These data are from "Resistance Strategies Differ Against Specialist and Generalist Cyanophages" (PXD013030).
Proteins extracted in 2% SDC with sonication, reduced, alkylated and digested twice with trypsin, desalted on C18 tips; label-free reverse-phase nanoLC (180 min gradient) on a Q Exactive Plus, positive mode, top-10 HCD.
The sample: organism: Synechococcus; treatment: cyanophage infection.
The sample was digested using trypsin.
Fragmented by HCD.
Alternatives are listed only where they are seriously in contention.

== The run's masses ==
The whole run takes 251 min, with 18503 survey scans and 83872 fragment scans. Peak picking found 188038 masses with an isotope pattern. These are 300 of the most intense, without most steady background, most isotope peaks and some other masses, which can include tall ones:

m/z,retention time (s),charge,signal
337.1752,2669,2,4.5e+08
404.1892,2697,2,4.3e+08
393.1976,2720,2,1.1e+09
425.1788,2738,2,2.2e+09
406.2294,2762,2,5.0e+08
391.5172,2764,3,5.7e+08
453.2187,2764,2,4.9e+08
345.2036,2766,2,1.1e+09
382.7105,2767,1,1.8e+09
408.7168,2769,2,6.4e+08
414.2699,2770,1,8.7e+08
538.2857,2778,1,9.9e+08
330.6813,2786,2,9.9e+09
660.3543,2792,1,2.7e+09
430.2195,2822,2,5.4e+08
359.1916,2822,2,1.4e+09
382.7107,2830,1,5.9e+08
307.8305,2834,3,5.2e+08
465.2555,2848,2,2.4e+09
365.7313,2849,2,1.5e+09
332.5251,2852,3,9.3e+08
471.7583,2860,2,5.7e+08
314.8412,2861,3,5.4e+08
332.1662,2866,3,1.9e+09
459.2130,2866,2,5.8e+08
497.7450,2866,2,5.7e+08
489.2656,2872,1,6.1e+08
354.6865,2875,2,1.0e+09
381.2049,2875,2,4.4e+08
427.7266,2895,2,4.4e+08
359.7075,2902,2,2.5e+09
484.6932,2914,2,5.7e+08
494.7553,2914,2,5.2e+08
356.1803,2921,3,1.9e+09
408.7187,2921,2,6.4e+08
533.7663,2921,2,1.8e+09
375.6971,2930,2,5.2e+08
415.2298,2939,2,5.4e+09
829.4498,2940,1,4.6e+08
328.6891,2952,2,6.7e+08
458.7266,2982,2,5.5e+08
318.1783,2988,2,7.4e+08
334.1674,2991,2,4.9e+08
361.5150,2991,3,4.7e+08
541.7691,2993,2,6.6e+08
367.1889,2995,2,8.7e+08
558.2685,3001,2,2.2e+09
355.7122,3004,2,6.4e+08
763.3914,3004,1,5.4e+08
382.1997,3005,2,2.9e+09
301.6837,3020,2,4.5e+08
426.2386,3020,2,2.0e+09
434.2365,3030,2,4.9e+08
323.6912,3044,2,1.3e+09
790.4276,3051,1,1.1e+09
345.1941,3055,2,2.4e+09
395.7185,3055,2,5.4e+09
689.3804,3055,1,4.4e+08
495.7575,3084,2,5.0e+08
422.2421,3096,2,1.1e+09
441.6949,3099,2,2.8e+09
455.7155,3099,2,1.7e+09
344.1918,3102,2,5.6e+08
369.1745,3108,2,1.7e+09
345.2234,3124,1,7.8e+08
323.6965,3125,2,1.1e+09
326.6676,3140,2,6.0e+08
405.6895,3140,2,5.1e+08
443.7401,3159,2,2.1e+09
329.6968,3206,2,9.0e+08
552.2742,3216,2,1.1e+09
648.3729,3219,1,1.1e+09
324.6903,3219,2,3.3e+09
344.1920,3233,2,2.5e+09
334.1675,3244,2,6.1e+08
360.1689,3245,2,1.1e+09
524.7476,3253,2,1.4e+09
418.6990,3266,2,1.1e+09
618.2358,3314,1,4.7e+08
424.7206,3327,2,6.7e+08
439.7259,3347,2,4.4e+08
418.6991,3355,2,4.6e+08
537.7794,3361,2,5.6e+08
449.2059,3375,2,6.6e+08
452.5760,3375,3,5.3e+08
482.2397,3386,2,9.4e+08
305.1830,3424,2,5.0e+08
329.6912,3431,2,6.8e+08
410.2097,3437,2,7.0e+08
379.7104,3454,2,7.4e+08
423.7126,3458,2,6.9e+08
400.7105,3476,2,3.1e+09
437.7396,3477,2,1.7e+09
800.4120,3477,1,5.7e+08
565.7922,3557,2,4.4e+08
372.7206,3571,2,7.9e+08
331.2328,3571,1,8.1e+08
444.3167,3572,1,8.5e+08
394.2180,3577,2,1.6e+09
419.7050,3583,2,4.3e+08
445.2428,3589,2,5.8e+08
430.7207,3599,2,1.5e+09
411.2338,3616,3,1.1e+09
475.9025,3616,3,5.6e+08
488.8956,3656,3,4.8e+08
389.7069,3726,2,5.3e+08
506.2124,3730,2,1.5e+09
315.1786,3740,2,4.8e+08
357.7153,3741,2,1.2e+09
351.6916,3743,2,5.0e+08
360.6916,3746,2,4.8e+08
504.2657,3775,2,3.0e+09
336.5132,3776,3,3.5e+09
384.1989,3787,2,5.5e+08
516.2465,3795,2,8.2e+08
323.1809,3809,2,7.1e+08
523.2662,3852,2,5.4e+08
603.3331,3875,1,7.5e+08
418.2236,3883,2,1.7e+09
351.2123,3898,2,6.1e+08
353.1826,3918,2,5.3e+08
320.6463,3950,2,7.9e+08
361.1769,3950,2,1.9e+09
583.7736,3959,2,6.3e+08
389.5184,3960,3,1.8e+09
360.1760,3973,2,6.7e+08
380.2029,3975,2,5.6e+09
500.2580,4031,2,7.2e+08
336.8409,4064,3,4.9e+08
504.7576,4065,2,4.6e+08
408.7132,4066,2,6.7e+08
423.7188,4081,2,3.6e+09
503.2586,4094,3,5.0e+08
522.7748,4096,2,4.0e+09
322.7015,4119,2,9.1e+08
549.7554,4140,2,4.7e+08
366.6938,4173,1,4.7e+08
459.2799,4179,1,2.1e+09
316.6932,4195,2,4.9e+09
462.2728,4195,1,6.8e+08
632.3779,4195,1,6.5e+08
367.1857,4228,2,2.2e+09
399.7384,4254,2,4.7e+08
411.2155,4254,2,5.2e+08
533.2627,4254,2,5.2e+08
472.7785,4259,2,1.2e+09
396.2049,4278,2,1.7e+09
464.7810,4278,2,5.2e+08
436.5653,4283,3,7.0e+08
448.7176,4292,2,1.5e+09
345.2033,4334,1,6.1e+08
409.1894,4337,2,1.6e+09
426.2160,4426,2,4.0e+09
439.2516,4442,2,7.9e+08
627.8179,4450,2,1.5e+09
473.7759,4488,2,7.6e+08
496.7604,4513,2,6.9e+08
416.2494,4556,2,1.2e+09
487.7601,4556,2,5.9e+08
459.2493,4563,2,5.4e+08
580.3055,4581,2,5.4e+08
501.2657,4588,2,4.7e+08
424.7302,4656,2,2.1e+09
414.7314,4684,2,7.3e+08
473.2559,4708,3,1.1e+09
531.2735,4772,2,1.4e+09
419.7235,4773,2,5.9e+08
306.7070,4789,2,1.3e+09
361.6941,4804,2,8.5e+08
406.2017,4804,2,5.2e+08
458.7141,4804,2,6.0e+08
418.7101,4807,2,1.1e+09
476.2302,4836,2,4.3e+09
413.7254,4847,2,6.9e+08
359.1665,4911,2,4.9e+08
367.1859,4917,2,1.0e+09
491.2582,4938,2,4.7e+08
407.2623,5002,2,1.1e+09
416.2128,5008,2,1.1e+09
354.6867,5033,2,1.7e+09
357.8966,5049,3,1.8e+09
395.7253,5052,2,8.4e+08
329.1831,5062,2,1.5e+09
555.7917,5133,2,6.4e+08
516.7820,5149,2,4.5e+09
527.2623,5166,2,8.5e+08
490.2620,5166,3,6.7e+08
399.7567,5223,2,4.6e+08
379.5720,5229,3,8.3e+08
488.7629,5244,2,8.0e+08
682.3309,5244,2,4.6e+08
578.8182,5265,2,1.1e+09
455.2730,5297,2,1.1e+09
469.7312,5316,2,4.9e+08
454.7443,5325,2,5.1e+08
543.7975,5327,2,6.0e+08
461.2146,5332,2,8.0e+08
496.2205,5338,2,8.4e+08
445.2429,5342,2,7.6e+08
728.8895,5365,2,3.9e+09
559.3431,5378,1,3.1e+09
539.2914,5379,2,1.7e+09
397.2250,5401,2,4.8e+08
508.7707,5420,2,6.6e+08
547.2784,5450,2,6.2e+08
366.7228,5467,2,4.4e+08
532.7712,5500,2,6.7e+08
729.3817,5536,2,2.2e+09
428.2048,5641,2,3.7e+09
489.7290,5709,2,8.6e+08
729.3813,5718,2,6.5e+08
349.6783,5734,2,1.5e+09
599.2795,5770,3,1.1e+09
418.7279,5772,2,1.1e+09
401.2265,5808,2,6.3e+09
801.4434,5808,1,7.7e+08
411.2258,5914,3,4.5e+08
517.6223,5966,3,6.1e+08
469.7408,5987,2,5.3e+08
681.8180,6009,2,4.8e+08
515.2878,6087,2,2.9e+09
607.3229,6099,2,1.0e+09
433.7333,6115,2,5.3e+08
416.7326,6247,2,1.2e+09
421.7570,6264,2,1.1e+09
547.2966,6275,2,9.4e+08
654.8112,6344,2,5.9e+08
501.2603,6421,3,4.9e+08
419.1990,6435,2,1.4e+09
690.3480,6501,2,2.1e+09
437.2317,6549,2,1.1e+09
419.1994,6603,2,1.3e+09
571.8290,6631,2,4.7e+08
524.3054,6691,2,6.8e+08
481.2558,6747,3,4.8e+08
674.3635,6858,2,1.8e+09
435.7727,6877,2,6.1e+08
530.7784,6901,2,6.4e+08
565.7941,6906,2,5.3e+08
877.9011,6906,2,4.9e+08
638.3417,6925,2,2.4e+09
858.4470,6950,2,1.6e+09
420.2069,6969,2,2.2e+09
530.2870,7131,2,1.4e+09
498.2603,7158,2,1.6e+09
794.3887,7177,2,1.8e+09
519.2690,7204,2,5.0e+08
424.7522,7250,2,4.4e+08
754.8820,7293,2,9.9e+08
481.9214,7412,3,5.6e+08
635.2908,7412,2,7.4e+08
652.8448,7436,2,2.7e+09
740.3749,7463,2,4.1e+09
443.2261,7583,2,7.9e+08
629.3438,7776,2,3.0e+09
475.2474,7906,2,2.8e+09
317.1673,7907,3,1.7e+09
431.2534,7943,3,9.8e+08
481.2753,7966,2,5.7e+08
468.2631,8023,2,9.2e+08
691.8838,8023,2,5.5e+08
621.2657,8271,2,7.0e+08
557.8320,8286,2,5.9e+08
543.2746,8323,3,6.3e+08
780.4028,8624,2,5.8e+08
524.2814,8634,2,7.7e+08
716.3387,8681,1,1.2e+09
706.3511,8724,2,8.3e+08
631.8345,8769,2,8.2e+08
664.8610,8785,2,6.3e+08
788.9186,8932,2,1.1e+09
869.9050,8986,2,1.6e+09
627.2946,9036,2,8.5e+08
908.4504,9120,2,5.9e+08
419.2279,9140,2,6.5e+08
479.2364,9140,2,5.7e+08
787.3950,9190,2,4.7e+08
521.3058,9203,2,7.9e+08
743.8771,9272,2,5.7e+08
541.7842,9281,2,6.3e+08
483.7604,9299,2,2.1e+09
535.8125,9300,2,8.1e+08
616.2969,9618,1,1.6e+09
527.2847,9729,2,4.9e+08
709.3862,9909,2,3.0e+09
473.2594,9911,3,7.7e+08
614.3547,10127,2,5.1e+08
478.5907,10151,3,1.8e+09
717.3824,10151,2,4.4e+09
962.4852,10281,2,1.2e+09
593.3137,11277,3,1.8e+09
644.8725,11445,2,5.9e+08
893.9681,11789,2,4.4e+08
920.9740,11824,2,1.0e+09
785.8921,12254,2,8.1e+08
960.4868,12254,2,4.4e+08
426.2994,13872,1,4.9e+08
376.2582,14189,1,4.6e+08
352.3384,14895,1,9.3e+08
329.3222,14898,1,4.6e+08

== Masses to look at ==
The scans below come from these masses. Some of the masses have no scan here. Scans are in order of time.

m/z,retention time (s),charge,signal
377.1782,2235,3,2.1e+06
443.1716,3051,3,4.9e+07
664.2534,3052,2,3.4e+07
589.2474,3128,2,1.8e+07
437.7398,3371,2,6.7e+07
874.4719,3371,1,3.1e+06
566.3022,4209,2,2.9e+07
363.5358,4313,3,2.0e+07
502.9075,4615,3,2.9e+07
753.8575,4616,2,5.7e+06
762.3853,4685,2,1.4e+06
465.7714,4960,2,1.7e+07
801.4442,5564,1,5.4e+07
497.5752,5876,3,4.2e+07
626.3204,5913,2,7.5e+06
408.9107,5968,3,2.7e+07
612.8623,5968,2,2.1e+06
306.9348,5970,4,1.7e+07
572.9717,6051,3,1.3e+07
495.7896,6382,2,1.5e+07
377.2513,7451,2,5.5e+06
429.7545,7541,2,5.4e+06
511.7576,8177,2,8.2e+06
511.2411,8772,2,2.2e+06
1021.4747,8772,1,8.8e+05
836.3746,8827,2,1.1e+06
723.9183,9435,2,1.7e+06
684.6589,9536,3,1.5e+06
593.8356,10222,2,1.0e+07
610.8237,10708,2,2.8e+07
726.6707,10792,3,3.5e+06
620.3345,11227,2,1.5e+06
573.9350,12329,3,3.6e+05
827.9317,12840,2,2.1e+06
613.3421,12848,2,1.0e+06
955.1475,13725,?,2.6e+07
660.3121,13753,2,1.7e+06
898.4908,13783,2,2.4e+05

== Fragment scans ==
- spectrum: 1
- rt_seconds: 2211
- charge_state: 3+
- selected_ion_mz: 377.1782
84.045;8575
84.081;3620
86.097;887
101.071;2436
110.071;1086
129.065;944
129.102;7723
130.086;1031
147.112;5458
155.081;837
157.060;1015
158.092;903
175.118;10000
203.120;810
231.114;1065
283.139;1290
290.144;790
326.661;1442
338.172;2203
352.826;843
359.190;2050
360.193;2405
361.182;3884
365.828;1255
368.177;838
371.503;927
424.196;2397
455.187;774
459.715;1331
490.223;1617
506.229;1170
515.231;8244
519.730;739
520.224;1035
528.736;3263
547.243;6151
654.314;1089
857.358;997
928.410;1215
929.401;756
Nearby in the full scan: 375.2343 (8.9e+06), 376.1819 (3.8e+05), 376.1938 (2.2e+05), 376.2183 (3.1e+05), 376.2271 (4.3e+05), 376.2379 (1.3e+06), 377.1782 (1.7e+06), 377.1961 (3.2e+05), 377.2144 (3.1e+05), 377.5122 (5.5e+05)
Top hit: none found

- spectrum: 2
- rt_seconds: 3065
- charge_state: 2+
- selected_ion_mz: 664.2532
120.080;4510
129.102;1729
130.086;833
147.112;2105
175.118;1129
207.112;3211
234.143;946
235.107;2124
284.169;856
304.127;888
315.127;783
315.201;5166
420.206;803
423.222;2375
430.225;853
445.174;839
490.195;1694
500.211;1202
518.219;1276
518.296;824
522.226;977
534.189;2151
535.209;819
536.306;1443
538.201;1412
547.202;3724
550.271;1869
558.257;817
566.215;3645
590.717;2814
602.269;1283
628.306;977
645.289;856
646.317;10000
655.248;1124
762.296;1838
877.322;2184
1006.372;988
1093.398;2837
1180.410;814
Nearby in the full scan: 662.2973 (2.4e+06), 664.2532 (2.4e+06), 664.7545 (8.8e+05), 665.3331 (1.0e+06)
Top hit: FSSEDC(+57.02)GTC(+57.02)HK (0.99)
Annotated peaks: 120.080 is imm F, 129.102 is y1-18, 130.086 is y1-17, 147.112 is y1, 207.112 is a2, 235.107 is b2, 284.169 is y2, 304.127 is b3-18, 538.201 is y9-18(2+), 547.202 is y9(2+), 566.215 is b5, 590.717 is y10(2+), 602.269 is y5, 655.248 is parent-18(2+), 762.296 is y6, 877.322 is y7, 1006.372 is y8, 1093.398 is y9, 1180.410 is y10

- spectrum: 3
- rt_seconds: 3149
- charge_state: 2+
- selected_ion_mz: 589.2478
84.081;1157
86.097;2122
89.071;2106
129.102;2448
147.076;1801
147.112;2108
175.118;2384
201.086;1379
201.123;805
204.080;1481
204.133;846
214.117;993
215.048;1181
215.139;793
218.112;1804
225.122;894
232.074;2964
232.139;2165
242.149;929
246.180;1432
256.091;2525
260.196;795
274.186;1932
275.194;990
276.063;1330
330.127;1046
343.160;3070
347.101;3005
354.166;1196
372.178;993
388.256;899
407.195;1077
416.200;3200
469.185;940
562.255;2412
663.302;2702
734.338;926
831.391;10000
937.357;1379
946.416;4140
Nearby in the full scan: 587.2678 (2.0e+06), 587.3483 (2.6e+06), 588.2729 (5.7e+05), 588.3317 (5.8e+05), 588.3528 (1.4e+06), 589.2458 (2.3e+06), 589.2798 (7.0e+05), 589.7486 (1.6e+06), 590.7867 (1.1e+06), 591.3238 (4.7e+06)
Top hit: AC(+57.02)DPATGGTDGR (0.99)
Annotated peaks: 175.118 is y1, 204.080 is a2, 232.074 is b2, 232.139 is y2, 276.063 is internal-C(+57.02)D, 347.101 is b3, 407.195 is y9-18(2+), 416.200 is y9(2+), 562.255 is y6, 663.302 is y7, 734.338 is y8, 831.391 is y9, 946.416 is y10

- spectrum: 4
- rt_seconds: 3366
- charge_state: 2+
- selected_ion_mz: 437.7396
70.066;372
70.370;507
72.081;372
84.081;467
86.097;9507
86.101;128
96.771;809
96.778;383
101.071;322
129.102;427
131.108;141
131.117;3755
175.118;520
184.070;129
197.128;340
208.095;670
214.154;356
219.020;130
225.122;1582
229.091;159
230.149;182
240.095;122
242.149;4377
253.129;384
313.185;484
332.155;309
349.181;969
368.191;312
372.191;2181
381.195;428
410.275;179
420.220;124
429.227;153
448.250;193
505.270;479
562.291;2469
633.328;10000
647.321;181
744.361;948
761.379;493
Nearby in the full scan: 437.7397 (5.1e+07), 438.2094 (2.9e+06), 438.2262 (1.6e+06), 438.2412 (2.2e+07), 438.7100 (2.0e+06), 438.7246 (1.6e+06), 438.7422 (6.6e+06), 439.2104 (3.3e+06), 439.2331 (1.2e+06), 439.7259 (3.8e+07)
Top hit: LQAGGVSSR (0.99)
Annotated peaks: 72.081 is imm V, 86.097 is imm L/I, 101.071 is imm Q, 175.118 is y1, 214.154 is a2, 225.122 is b2-17, 242.149 is b2, 313.185 is b3, 332.155 is y3-17, 349.181 is y3, 372.191 is y8-18(2+), 381.195 is y8(2+), 429.227 is parent-17(2+), 448.250 is y4, 505.270 is y5, 562.291 is y6, 633.328 is y7, 744.361 is y8-17, 761.379 is y8

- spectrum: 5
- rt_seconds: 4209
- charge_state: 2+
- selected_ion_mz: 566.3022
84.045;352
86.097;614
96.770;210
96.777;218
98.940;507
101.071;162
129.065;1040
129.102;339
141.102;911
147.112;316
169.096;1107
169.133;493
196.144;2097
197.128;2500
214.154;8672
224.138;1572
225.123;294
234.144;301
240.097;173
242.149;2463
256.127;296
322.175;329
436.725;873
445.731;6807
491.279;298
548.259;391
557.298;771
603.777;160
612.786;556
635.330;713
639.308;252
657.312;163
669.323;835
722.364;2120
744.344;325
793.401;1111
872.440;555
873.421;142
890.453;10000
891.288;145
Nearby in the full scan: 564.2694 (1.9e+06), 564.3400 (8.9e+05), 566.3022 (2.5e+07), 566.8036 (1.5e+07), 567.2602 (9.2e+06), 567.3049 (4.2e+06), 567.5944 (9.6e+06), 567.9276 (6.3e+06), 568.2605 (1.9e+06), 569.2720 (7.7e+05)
Top hit: QIPASGSGSLSK (0.99)
Annotated peaks: 84.045 is imm Q-17, 86.097 is imm L/I, 101.071 is a1, 129.102 is y1-18, 141.102 is internal-PA-28, 147.112 is y1, 169.096 is internal-PA, 214.154 is a2, 224.138 is b2-18, 225.123 is b2-17, 234.144 is y2, 242.149 is b2, 256.127 is internal-PAS, 322.175 is b3-17, 436.725 is y10-18(2+), 445.731 is y10(2+), 491.279 is y5, 557.298 is parent-18(2+), 635.330 is y7, 722.364 is y8, 793.401 is y9, 872.440 is y10-18, 873.421 is y10-17, 890.453 is y10

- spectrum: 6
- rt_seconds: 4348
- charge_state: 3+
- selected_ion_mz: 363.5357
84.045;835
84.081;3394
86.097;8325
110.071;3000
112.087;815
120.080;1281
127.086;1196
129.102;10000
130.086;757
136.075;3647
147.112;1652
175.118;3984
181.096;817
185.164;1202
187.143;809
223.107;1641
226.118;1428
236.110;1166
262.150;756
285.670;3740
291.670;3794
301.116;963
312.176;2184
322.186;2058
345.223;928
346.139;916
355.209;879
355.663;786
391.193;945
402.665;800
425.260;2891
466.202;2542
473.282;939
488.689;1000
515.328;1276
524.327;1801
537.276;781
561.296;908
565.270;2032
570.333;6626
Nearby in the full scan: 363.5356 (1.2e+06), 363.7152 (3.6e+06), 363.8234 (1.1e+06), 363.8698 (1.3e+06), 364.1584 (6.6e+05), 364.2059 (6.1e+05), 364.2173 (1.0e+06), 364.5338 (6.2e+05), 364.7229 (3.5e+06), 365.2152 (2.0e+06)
Top hit: HGVDGVVIHR (0.99)
Annotated peaks: 86.097 is imm L/I, 110.071 is imm H, 112.087 is imm R-17, 175.118 is y1, 312.176 is y2, 425.260 is y3, 466.202 is b5, 524.327 is y4, 537.276 is a6, 565.270 is b6

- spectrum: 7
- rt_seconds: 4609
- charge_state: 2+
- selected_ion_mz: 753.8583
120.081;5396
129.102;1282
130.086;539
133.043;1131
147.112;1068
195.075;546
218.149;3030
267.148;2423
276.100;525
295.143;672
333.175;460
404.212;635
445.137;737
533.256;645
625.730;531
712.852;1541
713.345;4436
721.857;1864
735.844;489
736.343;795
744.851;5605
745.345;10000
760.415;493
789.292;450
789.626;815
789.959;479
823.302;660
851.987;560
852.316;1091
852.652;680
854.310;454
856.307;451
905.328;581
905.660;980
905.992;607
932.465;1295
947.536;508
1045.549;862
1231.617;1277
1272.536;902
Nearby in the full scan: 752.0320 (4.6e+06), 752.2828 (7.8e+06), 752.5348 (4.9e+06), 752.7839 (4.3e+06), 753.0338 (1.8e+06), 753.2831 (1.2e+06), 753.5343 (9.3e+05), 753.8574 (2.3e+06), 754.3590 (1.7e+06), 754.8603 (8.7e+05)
Top hit: QM(+15.99)GELGDKVEADAK (0.99)
Annotated peaks: 129.102 is y1-18, 130.086 is y1-17, 147.112 is y1, 218.149 is y2, 276.100 is b2, 333.175 is y3, 404.212 is y4, 445.137 is b4-17, 533.256 is y5, 721.857 is parent-64(2+), 744.851 is parent-18(2+), 745.345 is parent-17(2+), 760.415 is y7, 932.465 is y9, 1045.549 is y10, 1231.617 is y12, 1272.536 is b12-17

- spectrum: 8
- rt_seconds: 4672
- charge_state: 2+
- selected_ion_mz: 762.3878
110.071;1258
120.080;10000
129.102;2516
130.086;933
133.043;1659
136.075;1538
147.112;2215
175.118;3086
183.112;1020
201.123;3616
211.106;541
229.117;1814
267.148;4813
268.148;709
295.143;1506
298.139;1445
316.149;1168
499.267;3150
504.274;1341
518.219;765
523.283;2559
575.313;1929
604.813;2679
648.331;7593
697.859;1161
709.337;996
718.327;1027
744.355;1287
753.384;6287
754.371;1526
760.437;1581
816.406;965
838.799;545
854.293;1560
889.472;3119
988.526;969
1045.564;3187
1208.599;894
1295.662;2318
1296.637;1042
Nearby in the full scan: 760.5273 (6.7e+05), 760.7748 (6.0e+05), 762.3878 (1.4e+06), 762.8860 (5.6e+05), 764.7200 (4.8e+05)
Top hit: EVSYGVEK(+57.02)AGSNVK (0.75)
Annotated peaks: 129.102 is y1-18, 130.086 is y1-17, 136.075 is imm Y, 147.112 is y1, 201.123 is a2, 211.106 is b2-18, 229.117 is b2, 298.139 is b3-18, 316.149 is b3, 504.274 is y5, 518.219 is b5-18, 523.283 is y10(2+), 575.313 is y6, 604.813 is y11(2+), 648.331 is y12(2+), 697.859 is y13(2+), 753.384 is parent-18(2+), 760.437 is y7, 889.472 is y8, 988.526 is y9, 1045.564 is y10, 1295.662 is y12

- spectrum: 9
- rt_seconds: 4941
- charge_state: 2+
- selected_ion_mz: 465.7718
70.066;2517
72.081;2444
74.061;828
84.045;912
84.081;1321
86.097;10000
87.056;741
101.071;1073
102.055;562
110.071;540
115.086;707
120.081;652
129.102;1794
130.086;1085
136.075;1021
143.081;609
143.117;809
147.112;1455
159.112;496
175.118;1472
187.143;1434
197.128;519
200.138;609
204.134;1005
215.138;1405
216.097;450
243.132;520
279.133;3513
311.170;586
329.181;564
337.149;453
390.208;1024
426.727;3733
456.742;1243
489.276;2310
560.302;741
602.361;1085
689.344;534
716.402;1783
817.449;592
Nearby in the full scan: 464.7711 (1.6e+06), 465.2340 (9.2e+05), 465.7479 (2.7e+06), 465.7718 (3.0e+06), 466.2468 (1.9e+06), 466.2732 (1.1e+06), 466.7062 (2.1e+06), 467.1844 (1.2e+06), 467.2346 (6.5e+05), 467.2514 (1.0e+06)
Top hit: LTNIVSQR (0.99)
Annotated peaks: 72.081 is imm V, 74.061 is imm T, 84.045 is imm Q-17, 86.097 is imm L/I, 87.056 is imm N, 101.071 is imm Q, 175.118 is y1, 187.143 is a2, 197.128 is b2-18, 215.138 is b2, 216.097 is internal-TN, 311.170 is b3-18, 329.181 is b3, 390.208 is y3, 489.276 is y4, 602.361 is y5, 716.402 is y6, 817.449 is y7

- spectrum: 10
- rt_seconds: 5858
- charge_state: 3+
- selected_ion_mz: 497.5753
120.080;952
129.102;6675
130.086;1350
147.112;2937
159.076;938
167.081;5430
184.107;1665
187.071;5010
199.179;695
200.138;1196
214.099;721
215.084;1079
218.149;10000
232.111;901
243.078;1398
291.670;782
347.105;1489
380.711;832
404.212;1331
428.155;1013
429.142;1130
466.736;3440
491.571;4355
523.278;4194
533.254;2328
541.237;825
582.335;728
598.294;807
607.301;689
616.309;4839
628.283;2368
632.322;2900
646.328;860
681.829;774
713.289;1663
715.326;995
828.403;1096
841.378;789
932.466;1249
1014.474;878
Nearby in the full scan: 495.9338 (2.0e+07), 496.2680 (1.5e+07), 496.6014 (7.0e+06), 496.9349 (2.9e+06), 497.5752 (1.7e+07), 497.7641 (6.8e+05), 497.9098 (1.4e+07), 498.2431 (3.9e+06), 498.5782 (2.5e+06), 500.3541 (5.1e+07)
Compared with scan 7, the neutral mass is about 16.00 Da lighter. Shared peaks include that scan's y1, y2, y4, y5 and y9.
Top hit: QMGELGDKVEADAK (0.99)
Annotated peaks: 129.102 is y1-18, 130.086 is y1-17, 147.112 is y1, 159.076 is internal-GE-28, 187.071 is internal-GE, 200.138 is y2-18, 218.149 is y2, 232.111 is a2, 243.078 is b2-17, 380.711 is y7(2+), 404.212 is y4, 428.155 is b4-18, 429.142 is b4-17, 466.736 is y9(2+), 491.571 is parent-18(3+), 523.278 is y10(2+), 533.254 is y5, 541.237 is b5-18, 607.301 is y12-18(2+), 616.309 is y12(2+), 628.283 is b12-18(2+), 632.322 is y6, 681.829 is y13(2+), 713.289 is b7-18, 841.378 is b8-18, 932.466 is y9

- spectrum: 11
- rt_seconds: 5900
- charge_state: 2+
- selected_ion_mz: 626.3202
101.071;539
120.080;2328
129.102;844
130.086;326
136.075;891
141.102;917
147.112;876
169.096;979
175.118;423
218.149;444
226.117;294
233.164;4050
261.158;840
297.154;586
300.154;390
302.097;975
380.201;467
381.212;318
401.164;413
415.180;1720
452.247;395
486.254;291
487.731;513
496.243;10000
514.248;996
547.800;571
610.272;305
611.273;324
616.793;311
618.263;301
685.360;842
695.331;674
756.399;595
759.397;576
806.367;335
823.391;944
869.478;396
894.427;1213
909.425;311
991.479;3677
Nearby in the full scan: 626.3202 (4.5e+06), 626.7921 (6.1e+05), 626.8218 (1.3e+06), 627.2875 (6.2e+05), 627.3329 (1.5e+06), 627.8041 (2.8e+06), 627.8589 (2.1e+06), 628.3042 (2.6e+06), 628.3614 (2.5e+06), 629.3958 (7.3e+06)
Top hit: FIPAQNEAYAK (0.99)
Annotated peaks: 101.071 is imm Q, 120.080 is imm F, 129.102 is y1-18, 130.086 is y1-17, 136.075 is imm Y, 141.102 is internal-PA-28, 147.112 is y1, 169.096 is internal-PA, 218.149 is y2, 233.164 is a2, 261.158 is b2, 297.154 is internal-PAQ, 381.212 is y3, 452.247 is y4, 487.731 is y9-17(2+), 496.243 is y9(2+), 611.273 is internal-PAQNEA, 695.331 is y6, 806.367 is y7-17, 823.391 is y7, 894.427 is y8, 991.479 is y9

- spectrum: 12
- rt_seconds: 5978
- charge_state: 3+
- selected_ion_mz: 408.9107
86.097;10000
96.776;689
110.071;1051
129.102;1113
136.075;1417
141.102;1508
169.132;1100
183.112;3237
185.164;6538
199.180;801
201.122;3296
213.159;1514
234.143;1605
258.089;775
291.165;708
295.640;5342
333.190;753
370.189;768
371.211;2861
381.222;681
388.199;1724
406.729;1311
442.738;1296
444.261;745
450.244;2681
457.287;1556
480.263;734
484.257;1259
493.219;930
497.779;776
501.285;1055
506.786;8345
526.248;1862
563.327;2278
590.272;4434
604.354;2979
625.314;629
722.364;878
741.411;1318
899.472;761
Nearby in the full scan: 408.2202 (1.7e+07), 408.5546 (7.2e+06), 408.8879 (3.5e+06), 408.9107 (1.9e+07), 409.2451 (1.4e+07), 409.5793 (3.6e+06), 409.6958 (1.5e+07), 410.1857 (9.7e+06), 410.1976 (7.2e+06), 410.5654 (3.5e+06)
Top hit: VILSAHFGRPK (0.99)
Annotated peaks: 86.097 is imm L/I, 110.071 is imm H, 129.102 is y1-18, 183.112 is internal-LS-18, 185.164 is a2, 201.122 is internal-LS, 213.159 is b2, 371.211 is y6(2+), 406.729 is y7(2+), 450.244 is y8(2+), 457.287 is y4, 497.779 is y9-18(2+), 506.786 is y9(2+), 563.327 is y10(2+), 604.354 is y5, 741.411 is y6

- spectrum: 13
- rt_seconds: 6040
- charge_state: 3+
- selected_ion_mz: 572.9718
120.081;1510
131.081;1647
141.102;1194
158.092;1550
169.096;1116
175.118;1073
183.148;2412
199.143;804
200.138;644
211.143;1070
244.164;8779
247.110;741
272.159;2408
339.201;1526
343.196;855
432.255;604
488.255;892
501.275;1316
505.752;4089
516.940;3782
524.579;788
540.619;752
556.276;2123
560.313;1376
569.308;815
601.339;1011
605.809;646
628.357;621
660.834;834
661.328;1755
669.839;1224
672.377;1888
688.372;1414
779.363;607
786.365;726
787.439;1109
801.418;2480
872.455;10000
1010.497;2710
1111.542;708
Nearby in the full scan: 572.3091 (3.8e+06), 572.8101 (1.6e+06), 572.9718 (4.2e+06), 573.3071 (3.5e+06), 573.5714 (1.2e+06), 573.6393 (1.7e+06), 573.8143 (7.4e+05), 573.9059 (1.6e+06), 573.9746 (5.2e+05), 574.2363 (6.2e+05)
Top hit: PAPIQVTPGASEHTVGR (0.99)
Annotated peaks: 141.102 is a2, 158.092 is y1-17, 169.096 is b2, 175.118 is y1, 339.201 is internal-PIQ, 432.255 is y4, 505.752 is y10(2+), 516.940 is y15(3+), 540.619 is y16(3+), 556.276 is y11(2+), 569.308 is y5, 605.809 is y12(2+), 660.834 is y13-18(2+), 661.328 is y13-17(2+), 669.839 is y13(2+), 787.439 is b8-17, 801.418 is y16-18(2+), 1010.497 is y10, 1111.542 is y11

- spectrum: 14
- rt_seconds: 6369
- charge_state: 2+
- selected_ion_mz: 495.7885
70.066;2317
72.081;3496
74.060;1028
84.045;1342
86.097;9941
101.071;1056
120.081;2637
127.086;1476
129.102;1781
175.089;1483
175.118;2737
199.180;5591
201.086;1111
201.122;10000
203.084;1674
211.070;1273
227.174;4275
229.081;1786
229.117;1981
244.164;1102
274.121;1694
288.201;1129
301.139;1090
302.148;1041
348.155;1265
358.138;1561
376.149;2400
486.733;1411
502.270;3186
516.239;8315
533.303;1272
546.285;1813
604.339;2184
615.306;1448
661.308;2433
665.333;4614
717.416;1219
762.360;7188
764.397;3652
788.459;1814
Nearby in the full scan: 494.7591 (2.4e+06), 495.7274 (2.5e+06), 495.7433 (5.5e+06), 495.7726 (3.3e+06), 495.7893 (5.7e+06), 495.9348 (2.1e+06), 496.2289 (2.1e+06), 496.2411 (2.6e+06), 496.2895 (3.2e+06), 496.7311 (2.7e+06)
Top hit: LLVYGAQAR (0.99)
Annotated peaks: 72.081 is imm V, 84.045 is imm Q-17, 86.097 is imm L/I, 101.071 is imm Q, 175.118 is y1, 199.180 is a2, 227.174 is b2, 502.270 is y5, 665.333 is y6, 764.397 is y7
Further peaks fit a co-eluting peptide: AMALAVTASR/2 at m/z 495.77, with 203.084 is b2, 274.121 is b3, 533.303 is y5, 604.339 is y6, 717.416 is y7, 788.459 is y8

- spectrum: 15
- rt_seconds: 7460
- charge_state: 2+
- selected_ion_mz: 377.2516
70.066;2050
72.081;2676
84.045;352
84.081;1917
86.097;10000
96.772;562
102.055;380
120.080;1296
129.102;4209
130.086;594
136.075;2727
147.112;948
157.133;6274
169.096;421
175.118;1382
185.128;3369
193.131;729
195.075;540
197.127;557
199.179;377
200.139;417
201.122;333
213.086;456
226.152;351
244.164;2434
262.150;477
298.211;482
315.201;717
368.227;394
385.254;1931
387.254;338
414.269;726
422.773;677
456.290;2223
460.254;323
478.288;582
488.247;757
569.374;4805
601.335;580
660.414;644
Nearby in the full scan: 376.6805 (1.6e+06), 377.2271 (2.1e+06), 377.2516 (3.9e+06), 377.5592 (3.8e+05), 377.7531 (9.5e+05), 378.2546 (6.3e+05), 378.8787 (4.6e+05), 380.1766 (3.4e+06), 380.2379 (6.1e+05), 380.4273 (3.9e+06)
Top hit: ALLAPLR (0.95)
Annotated peaks: 70.066 is imm P, 86.097 is imm L/I, 157.133 is a2, 169.096 is internal-AP, 175.118 is y1, 185.128 is b2, 298.211 is b3, 368.227 is y3-17, 385.254 is y3, 456.290 is y4, 569.374 is y5

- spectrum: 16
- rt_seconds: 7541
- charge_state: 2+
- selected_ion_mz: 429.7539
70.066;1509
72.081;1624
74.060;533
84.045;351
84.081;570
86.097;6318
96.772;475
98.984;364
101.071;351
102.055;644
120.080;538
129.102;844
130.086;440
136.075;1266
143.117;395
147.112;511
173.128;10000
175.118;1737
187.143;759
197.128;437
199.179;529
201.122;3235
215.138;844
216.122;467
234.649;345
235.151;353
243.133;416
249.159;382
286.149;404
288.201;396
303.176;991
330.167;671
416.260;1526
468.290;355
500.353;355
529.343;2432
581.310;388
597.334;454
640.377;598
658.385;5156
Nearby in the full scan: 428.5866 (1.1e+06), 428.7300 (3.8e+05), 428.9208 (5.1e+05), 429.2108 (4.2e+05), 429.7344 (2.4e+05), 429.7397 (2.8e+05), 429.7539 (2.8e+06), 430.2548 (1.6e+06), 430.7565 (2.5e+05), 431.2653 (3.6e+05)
Top hit: SLELLQR (0.99)
Annotated peaks: 84.045 is imm E-18, 86.097 is imm L/I, 101.071 is imm Q, 102.055 is imm E, 173.128 is a2, 175.118 is y1, 201.122 is b2, 215.138 is internal-LE-28, 243.133 is internal-LE, 286.149 is y2-17, 303.176 is y2, 330.167 is b3, 416.260 is y3, 529.343 is y4, 640.377 is y5-18, 658.385 is y5

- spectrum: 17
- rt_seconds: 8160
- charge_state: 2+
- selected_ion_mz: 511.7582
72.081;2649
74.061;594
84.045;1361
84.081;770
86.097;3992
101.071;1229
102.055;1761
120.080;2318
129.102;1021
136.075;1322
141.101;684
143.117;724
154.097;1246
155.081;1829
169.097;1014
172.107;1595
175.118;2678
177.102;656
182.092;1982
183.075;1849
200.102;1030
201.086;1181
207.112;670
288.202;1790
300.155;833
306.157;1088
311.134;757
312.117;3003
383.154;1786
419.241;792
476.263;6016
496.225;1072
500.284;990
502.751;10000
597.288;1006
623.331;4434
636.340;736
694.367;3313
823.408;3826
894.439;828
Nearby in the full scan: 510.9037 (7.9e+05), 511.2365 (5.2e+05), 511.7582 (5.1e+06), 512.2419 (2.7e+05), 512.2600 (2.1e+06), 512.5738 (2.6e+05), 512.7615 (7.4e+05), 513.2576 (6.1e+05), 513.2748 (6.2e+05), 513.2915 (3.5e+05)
Top hit: QAEAFGLMR (0.99)
Annotated peaks: 84.045 is imm E-18, 86.097 is imm L/I, 101.071 is a1, 102.055 is imm E, 120.080 is imm F, 172.107 is a2, 175.118 is y1, 182.092 is b2-18, 183.075 is b2-17, 200.102 is b2, 201.086 is internal-AE, 306.157 is y2, 311.134 is b3-18, 312.117 is b3-17, 383.154 is b4-17, 419.241 is y3, 476.263 is y4, 502.751 is parent-18(2+), 623.331 is y5, 694.367 is y6, 823.408 is y7, 894.439 is y8

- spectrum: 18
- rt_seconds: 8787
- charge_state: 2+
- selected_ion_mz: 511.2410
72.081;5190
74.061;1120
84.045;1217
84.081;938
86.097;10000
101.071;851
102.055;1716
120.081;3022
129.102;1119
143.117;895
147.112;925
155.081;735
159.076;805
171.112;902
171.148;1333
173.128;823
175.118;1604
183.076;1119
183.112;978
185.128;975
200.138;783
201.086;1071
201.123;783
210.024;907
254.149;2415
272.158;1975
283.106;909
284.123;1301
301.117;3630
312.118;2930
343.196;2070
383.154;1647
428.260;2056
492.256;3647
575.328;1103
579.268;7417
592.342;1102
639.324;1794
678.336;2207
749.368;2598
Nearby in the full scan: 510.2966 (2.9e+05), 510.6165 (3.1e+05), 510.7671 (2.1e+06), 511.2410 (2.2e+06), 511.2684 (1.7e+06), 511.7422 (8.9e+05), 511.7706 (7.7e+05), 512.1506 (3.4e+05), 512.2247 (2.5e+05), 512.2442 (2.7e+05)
Top hit: (-17.03)-QAEAFGLM(+15.99)R (0.99)
Annotated peaks: 84.045 is a1, 86.097 is imm L/I, 101.071 is imm Q, 102.055 is imm E, 120.081 is imm F, 155.081 is a2, 175.118 is y1, 183.076 is b2, 284.123 is a3, 312.118 is b3, 383.154 is b4, 428.260 is y4-64, 492.256 is y4, 575.328 is y5-64, 639.324 is y5

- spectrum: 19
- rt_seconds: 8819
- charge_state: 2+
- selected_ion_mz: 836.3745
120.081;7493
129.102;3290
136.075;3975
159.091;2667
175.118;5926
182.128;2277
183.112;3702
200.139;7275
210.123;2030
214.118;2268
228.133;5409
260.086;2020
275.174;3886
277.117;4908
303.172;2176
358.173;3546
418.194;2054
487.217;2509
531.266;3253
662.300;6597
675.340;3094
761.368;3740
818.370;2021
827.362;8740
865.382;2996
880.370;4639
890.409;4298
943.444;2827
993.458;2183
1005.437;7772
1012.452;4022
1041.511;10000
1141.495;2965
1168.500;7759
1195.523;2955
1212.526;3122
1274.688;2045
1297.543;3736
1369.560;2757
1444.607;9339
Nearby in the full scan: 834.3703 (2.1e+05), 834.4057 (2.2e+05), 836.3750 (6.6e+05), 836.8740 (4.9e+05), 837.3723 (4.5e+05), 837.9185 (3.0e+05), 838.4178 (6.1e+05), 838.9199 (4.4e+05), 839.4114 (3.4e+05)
Top hit: QVFEYDEVMNNQR (0.99)
Annotated peaks: 120.081 is imm F, 136.075 is imm Y, 175.118 is y1, 200.139 is a2, 210.123 is b2-18, 228.133 is b2, 277.117 is internal-FE, 358.173 is b3-17, 487.217 is b4-17, 531.266 is y4, 662.300 is y5, 761.368 is y6, 827.362 is parent-18(2+), 890.409 is y7, 1005.437 is y8, 1168.500 is y9, 1297.543 is y10, 1369.560 is b11, 1444.607 is y11

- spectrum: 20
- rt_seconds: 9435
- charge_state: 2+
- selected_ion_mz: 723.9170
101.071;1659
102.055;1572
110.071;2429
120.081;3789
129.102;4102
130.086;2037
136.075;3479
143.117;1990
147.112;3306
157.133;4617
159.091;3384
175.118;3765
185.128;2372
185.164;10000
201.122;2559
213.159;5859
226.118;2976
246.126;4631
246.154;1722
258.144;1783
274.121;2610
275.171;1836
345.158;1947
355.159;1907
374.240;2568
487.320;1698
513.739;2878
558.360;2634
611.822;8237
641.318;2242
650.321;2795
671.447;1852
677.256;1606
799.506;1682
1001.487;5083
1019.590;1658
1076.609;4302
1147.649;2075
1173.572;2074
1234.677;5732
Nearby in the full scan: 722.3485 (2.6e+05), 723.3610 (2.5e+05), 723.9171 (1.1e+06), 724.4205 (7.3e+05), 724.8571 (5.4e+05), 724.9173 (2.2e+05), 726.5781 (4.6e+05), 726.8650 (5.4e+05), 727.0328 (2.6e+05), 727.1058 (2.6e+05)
Top hit: VLSAGGYQIALVQK (0.99)
Annotated peaks: 101.071 is imm Q, 129.102 is y1-18, 130.086 is y1-17, 136.075 is imm Y, 147.112 is y1, 157.133 is internal-IA-28, 185.128 is internal-IA, 185.164 is a2, 201.122 is internal-LS, 213.159 is b2, 258.144 is y2-17, 275.171 is y2, 374.240 is y3, 487.320 is y4, 558.360 is y5, 671.447 is y6, 799.506 is y7, 1019.590 is y9, 1076.609 is y10, 1147.649 is y11, 1234.677 is y12

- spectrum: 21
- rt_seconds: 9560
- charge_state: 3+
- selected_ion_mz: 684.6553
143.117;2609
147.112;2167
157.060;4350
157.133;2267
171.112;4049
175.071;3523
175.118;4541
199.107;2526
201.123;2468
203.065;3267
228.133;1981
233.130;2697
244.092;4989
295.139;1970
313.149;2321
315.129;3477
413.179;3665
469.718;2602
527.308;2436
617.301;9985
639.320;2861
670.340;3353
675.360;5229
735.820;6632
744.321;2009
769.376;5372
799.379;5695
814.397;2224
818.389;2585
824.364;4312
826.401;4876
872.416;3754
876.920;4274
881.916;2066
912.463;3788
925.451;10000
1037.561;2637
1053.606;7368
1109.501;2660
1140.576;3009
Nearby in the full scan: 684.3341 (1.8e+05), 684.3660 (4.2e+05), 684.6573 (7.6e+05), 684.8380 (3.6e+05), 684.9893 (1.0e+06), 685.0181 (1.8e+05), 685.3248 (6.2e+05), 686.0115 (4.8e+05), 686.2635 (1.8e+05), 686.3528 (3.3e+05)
Top hit: SDPTNPYHDLIETTYGTK (0.99)
Annotated peaks: 147.112 is y1, 175.071 is a2, 203.065 is b2, 295.139 is internal-PTN-18, 313.149 is internal-PTN, 617.301 is y16(3+), 639.320 is y11(2+), 670.340 is y6, 769.376 is y13(2+), 799.379 is y7, 826.401 is y14(2+), 876.920 is y15(2+), 912.463 is y8, 925.451 is y16(2+), 1140.576 is y10

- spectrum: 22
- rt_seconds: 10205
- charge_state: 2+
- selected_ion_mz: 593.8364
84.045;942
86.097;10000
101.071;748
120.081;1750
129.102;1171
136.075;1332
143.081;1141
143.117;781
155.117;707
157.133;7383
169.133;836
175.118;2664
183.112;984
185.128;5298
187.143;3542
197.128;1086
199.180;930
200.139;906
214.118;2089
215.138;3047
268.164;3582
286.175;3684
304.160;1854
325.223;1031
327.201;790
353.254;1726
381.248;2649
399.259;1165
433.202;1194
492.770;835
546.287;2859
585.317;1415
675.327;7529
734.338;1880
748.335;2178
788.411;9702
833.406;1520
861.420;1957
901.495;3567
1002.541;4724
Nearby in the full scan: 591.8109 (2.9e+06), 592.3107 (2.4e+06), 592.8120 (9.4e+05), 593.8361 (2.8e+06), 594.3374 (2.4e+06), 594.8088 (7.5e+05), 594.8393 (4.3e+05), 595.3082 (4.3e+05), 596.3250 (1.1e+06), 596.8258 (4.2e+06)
Top hit: ALTLIELEER (0.99)
Annotated peaks: 84.045 is imm E-18, 86.097 is imm L/I, 157.133 is a2, 175.118 is y1, 185.128 is b2, 187.143 is internal-LT-28, 197.128 is internal-LT-18, 215.138 is internal-LT, 268.164 is b3-18, 286.175 is b3, 304.160 is y2, 381.248 is b4-18, 399.259 is b4, 433.202 is y3, 492.770 is y8-18(2+), 546.287 is y4, 585.317 is parent-17(2+), 675.327 is y5, 788.411 is y6, 901.495 is y7, 1002.541 is y8

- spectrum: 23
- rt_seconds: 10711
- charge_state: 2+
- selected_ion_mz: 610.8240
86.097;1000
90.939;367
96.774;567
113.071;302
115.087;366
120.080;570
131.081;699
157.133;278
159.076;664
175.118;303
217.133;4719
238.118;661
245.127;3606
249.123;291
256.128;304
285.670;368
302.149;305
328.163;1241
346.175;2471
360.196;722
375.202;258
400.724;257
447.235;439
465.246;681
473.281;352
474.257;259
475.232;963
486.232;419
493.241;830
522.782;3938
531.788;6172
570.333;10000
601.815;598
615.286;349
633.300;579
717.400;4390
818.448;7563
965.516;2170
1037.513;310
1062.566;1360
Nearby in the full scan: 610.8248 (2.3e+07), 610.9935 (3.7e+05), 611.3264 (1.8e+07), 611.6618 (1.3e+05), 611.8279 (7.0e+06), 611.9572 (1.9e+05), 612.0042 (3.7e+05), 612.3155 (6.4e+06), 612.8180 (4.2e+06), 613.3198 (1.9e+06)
Top hit: GTPFTFPLGAGR (0.99)
Annotated peaks: 86.097 is imm L/I, 120.080 is imm F, 131.081 is a2, 159.076 is b2, 175.118 is y1, 217.133 is internal-PF-28, 238.118 is b3-18, 245.127 is internal-PF, 249.123 is internal-FT, 256.128 is b3, 285.670 is y6(2+), 328.163 is internal-TPF-18, 346.175 is internal-TPF, 360.196 is y4, 400.724 is y8-18(2+), 473.281 is y5, 474.257 is y9-18(2+), 486.232 is b5-18, 493.241 is internal-PFTF, 522.782 is y10-18(2+), 531.788 is y10(2+), 570.333 is y6, 601.815 is parent-18(2+), 633.300 is b6-18, 717.400 is y7, 818.448 is y8, 965.516 is y9, 1062.566 is y10

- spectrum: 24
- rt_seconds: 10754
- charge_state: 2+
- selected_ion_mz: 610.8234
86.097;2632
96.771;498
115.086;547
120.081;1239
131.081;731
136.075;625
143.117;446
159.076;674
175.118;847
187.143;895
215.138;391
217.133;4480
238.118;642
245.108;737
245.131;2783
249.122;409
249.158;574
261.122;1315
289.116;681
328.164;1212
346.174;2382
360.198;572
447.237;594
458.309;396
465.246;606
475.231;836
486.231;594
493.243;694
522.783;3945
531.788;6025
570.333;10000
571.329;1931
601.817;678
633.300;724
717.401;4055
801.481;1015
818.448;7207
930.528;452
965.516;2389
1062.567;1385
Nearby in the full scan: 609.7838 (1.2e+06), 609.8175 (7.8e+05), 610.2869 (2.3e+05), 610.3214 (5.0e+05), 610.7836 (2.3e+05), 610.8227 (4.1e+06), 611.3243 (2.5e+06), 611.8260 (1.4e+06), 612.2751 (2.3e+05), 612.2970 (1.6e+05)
The same precursor as scan 23. The peaks in common include scan 23's y1, y4, y6, y7, y8, y9, y10 and y10(2+).
Top hit: GTPFTFPLGAGR (0.99)
Annotated peaks: 86.097 is imm L/I, 120.081 is imm F, 131.081 is a2, 159.076 is b2, 175.118 is y1, 238.118 is b3-18, 249.122 is internal-FT, 328.164 is internal-TPF-18, 346.174 is internal-TPF, 360.198 is y4, 486.231 is b5-18, 493.243 is internal-PFTF, 522.783 is y10-18(2+), 531.788 is y10(2+), 570.333 is y6, 601.817 is parent-18(2+), 633.300 is b6-18, 717.401 is y7, 818.448 is y8, 965.516 is y9, 1062.567 is y10

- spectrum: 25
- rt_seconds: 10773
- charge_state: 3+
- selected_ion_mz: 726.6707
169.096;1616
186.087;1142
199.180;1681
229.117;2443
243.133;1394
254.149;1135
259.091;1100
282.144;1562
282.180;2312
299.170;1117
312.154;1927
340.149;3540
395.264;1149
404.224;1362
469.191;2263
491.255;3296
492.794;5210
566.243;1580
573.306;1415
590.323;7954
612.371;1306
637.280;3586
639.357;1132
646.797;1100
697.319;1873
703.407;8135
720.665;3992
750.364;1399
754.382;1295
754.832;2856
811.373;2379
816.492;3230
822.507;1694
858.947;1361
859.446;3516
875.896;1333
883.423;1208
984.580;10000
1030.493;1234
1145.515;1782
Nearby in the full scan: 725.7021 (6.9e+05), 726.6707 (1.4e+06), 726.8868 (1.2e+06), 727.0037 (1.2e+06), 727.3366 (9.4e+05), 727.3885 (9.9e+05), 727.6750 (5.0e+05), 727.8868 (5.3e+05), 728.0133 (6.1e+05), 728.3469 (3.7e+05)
Top hit: QGLEELDTFDFEDHVQQK (0.99)
Annotated peaks: 186.087 is b2, 282.144 is b3-17, 299.170 is b3, 639.357 is y5, 646.797 is y10(2+), 697.319 is y11(2+), 720.665 is parent-18(3+), 754.382 is y6, 754.832 is y12(2+), 811.373 is y13(2+), 875.896 is y14(2+), 883.423 is y7, 1030.493 is y8, 1145.515 is y9

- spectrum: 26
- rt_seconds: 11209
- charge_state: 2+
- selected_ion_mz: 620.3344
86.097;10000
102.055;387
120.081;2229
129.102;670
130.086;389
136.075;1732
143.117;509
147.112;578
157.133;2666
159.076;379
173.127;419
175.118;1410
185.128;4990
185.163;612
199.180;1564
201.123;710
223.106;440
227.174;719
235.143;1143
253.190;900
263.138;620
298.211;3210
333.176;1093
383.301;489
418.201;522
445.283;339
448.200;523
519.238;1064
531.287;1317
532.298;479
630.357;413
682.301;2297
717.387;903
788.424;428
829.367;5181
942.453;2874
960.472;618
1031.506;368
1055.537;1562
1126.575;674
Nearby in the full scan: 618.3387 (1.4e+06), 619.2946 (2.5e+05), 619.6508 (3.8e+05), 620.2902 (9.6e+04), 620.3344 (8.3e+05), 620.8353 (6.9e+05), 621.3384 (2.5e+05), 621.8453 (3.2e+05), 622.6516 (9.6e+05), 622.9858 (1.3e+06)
Top hit: LALLFYADGEK (0.99)
Annotated peaks: 86.097 is imm L/I, 102.055 is imm E, 120.081 is imm F, 129.102 is y1-18, 130.086 is y1-17, 136.075 is imm Y, 147.112 is y1, 157.133 is a2, 185.128 is b2, 199.180 is internal-LL-28, 227.174 is internal-LL, 298.211 is b3, 333.176 is y3, 448.200 is y4, 519.238 is y5, 682.301 is y6, 829.367 is y7, 942.453 is y8, 1055.537 is y9, 1126.575 is y10

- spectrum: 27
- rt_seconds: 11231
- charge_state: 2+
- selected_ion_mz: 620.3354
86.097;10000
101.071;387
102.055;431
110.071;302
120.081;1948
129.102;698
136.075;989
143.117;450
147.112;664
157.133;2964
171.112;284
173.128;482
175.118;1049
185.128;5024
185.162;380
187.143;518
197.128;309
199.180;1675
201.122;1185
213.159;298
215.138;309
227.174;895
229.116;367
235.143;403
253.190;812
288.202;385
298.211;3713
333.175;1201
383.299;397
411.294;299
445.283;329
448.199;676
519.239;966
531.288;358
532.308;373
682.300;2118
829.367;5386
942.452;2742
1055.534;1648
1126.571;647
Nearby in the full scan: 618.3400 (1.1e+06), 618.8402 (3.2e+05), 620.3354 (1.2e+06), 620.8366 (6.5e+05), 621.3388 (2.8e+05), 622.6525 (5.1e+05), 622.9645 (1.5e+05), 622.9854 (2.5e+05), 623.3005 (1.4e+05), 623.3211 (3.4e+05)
Same precursor as scan 26 and at about the same time. Shared peaks include scan 26's y3, y4, y5, y6, y7, y8, y9 and y10.
Top hit: LALLFYADGEK (0.99)
Annotated peaks: 86.097 is imm L/I, 102.055 is imm E, 120.081 is imm F, 129.102 is y1-18, 136.075 is imm Y, 147.112 is y1, 157.133 is a2, 185.128 is b2, 199.180 is internal-LL-28, 227.174 is internal-LL, 298.211 is b3, 333.175 is y3, 383.299 is a4, 411.294 is b4, 448.199 is y4, 519.239 is y5, 682.300 is y6, 829.367 is y7, 942.452 is y8, 1055.534 is y9, 1126.571 is y10

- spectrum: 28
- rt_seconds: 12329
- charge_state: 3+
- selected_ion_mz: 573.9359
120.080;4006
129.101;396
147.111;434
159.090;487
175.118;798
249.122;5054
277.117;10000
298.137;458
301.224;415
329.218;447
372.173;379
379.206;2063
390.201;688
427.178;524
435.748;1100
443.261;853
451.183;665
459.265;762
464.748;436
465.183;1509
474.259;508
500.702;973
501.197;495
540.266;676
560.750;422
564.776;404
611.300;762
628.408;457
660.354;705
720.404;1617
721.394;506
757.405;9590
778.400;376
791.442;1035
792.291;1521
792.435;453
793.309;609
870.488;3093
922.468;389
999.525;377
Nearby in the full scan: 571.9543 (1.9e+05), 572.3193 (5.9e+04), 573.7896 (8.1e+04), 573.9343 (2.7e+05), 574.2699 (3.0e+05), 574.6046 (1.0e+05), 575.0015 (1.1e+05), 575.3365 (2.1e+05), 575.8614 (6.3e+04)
Top hit: M(+15.99)VFD(-18.01)WDHAFVLGER (0.15); alternatively M(+15.99)VFDWD(-18.01)HAFVLGER (0.15)
The site of the modification is ambiguous.
Annotated peaks for the leading candidate: 120.080 is imm F, 159.090 is imm W, 175.118 is y1, 464.748 is y8(2+), 465.183 is b7(2+), 474.259 is y4, 500.702 is b8(2+), 720.404 is y6, 791.442 is y7, 792.291 is b6

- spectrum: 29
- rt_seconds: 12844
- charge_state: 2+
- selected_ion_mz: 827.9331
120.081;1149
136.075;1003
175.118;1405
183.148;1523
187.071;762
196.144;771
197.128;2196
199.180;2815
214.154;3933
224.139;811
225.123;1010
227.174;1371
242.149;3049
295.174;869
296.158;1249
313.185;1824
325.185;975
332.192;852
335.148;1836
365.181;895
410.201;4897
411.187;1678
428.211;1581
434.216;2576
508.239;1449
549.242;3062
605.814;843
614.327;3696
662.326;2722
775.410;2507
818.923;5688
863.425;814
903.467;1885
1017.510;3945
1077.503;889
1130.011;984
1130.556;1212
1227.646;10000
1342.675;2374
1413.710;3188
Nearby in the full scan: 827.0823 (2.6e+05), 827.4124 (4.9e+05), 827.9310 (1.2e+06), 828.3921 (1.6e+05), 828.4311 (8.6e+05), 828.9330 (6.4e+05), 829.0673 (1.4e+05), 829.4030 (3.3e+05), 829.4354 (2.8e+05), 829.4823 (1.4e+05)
Top hit: QLADPLNQLLDVC(+57.02)R (0.99)
Annotated peaks: 175.118 is y1, 187.071 is internal-AD, 199.180 is internal-LL-28, 214.154 is a2, 224.139 is b2-18, 225.123 is b2-17, 227.174 is internal-LL, 242.149 is b2, 295.174 is b3-18, 296.158 is b3-17, 313.185 is b3, 325.185 is internal-PLN, 335.148 is y2, 410.201 is b4-18, 411.187 is b4-17, 428.211 is b4, 434.216 is y3, 508.239 is b5-17, 549.242 is y4, 605.814 is y10-17(2+), 614.327 is y10(2+), 662.326 is y5, 775.410 is y6, 818.923 is parent-18(2+), 863.425 is b8-17, 903.467 is y7, 1017.510 is y8, 1227.646 is y10, 1342.675 is y11, 1413.710 is y12

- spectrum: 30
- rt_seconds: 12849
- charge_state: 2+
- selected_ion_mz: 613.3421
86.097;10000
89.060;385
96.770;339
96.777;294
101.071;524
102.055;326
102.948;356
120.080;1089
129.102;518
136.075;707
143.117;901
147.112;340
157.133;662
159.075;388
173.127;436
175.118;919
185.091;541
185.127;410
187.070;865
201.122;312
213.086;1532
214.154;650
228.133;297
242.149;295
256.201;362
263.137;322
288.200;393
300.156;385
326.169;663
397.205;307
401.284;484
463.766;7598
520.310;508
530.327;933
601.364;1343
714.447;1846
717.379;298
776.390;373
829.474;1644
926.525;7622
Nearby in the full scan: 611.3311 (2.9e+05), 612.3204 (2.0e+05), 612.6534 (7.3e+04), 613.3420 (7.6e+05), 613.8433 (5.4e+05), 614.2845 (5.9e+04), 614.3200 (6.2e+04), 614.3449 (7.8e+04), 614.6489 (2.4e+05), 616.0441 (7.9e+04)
Top hit: ADIPDLAELIR (0.99)
Annotated peaks: 86.097 is imm L/I, 102.055 is imm E, 157.133 is internal-LA-28, 159.075 is a2, 175.118 is y1, 185.091 is internal-PD-28, 185.127 is internal-LA, 187.070 is b2, 213.086 is internal-PD, 288.200 is y2, 300.156 is b3, 326.169 is internal-DIP, 397.205 is b4, 401.284 is y3, 463.766 is y8(2+), 520.310 is y9(2+), 530.327 is y4, 601.364 is y5, 714.447 is y6, 829.474 is y7, 926.525 is y8

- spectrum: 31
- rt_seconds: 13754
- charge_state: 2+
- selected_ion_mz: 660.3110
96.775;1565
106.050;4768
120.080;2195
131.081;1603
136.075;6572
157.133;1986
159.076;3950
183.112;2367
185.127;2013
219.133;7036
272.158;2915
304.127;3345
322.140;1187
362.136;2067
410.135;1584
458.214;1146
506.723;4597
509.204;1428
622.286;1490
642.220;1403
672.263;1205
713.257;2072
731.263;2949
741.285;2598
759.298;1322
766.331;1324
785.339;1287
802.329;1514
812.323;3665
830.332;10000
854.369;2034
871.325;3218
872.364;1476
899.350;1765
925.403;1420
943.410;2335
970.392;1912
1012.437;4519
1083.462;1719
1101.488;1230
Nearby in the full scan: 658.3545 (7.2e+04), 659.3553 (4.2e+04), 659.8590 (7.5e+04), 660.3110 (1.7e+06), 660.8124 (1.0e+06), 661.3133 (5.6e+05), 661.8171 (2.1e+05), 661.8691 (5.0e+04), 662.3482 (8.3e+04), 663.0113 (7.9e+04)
Top hit: ASYFDM(+15.99)VISAIS (0.99)
Annotated peaks: 106.050 is y1, 120.080 is imm F, 131.081 is a2, 136.075 is imm Y, 157.133 is internal-AI-28, 159.076 is b2, 185.127 is internal-AI, 219.133 is y2, 272.158 is y3-18, 304.127 is b3-18, 322.140 is b3, 362.136 is internal-DM(+15.99)V, 410.135 is internal-FDM(+15.99), 509.204 is internal-FDM(+15.99)V, 713.257 is b6-18, 731.263 is b6, 812.323 is b7-18, 830.332 is b7, 925.403 is b8-18, 943.410 is b8, 1012.437 is b9-18, 1083.462 is b10-18, 1101.488 is b10

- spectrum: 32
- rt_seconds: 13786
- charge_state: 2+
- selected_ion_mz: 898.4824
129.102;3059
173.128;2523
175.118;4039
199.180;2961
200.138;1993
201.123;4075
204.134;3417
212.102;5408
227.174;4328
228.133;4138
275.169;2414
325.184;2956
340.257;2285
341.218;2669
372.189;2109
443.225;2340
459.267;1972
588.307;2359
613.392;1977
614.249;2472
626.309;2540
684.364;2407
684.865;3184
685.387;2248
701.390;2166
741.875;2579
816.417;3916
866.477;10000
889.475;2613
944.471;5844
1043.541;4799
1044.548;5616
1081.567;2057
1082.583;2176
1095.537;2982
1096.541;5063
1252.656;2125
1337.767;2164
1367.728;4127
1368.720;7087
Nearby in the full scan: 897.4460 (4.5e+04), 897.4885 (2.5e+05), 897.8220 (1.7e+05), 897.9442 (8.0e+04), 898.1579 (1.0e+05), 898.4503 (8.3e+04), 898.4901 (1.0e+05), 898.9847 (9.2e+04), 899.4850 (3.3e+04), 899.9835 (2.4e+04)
Top hit: SLITEFEKELAM(+15.99)IAGK (0.90)
Annotated peaks: 129.102 is y1-18, 173.128 is a2, 201.123 is b2, 204.134 is y2, 275.169 is y3, 741.875 is y13(2+), 816.417 is b15-18(2+), 866.477 is parent-64(2+), 889.475 is parent-18(2+), 1252.656 is y11

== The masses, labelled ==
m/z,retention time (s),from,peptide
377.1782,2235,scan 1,unassigned
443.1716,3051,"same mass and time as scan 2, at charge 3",FSSEDC(+57.02)GTC(+57.02)HK
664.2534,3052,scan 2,FSSEDC(+57.02)GTC(+57.02)HK
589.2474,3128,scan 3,AC(+57.02)DPATGGTDGR
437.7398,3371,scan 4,LQAGGVSSR
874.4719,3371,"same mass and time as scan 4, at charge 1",LQAGGVSSR
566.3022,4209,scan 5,QIPASGSGSLSK
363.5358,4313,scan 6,HGVDGVVIHR
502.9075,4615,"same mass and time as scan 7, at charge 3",QM(+15.99)GELGDKVEADAK
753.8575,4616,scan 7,QM(+15.99)GELGDKVEADAK
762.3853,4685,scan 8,EVSYGVEK(+57.02)AGSNVK (uncertain)
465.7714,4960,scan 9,LTNIVSQR
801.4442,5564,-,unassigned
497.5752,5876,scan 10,QMGELGDKVEADAK
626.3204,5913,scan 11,FIPAQNEAYAK
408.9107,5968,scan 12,VILSAHFGRPK
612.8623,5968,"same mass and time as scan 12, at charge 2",VILSAHFGRPK
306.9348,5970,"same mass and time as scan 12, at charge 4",VILSAHFGRPK
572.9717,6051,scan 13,PAPIQVTPGASEHTVGR
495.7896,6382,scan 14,LLVYGAQAR
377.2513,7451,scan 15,ALLAPLR
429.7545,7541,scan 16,SLELLQR
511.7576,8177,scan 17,QAEAFGLMR
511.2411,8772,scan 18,(-17.03)-QAEAFGLM(+15.99)R
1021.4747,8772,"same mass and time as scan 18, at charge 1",(-17.03)-QAEAFGLM(+15.99)R
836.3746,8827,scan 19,QVFEYDEVMNNQR
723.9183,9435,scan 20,VLSAGGYQIALVQK
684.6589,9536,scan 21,SDPTNPYHDLIETTYGTK
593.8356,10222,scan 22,ALTLIELEER
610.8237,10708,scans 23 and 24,GTPFTFPLGAGR
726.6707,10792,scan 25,QGLEELDTFDFEDHVQQK
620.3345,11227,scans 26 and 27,LALLFYADGEK
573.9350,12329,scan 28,M(+15.99)VFD(-18.01)WDHAFVLGER (only a guess)
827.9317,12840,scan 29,QLADPLNQLLDVC(+57.02)R
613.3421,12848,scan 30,ADIPDLAELIR
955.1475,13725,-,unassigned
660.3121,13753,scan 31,ASYFDM(+15.99)VISAIS
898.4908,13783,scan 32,SLITEFEKELAM(+15.99)IAGK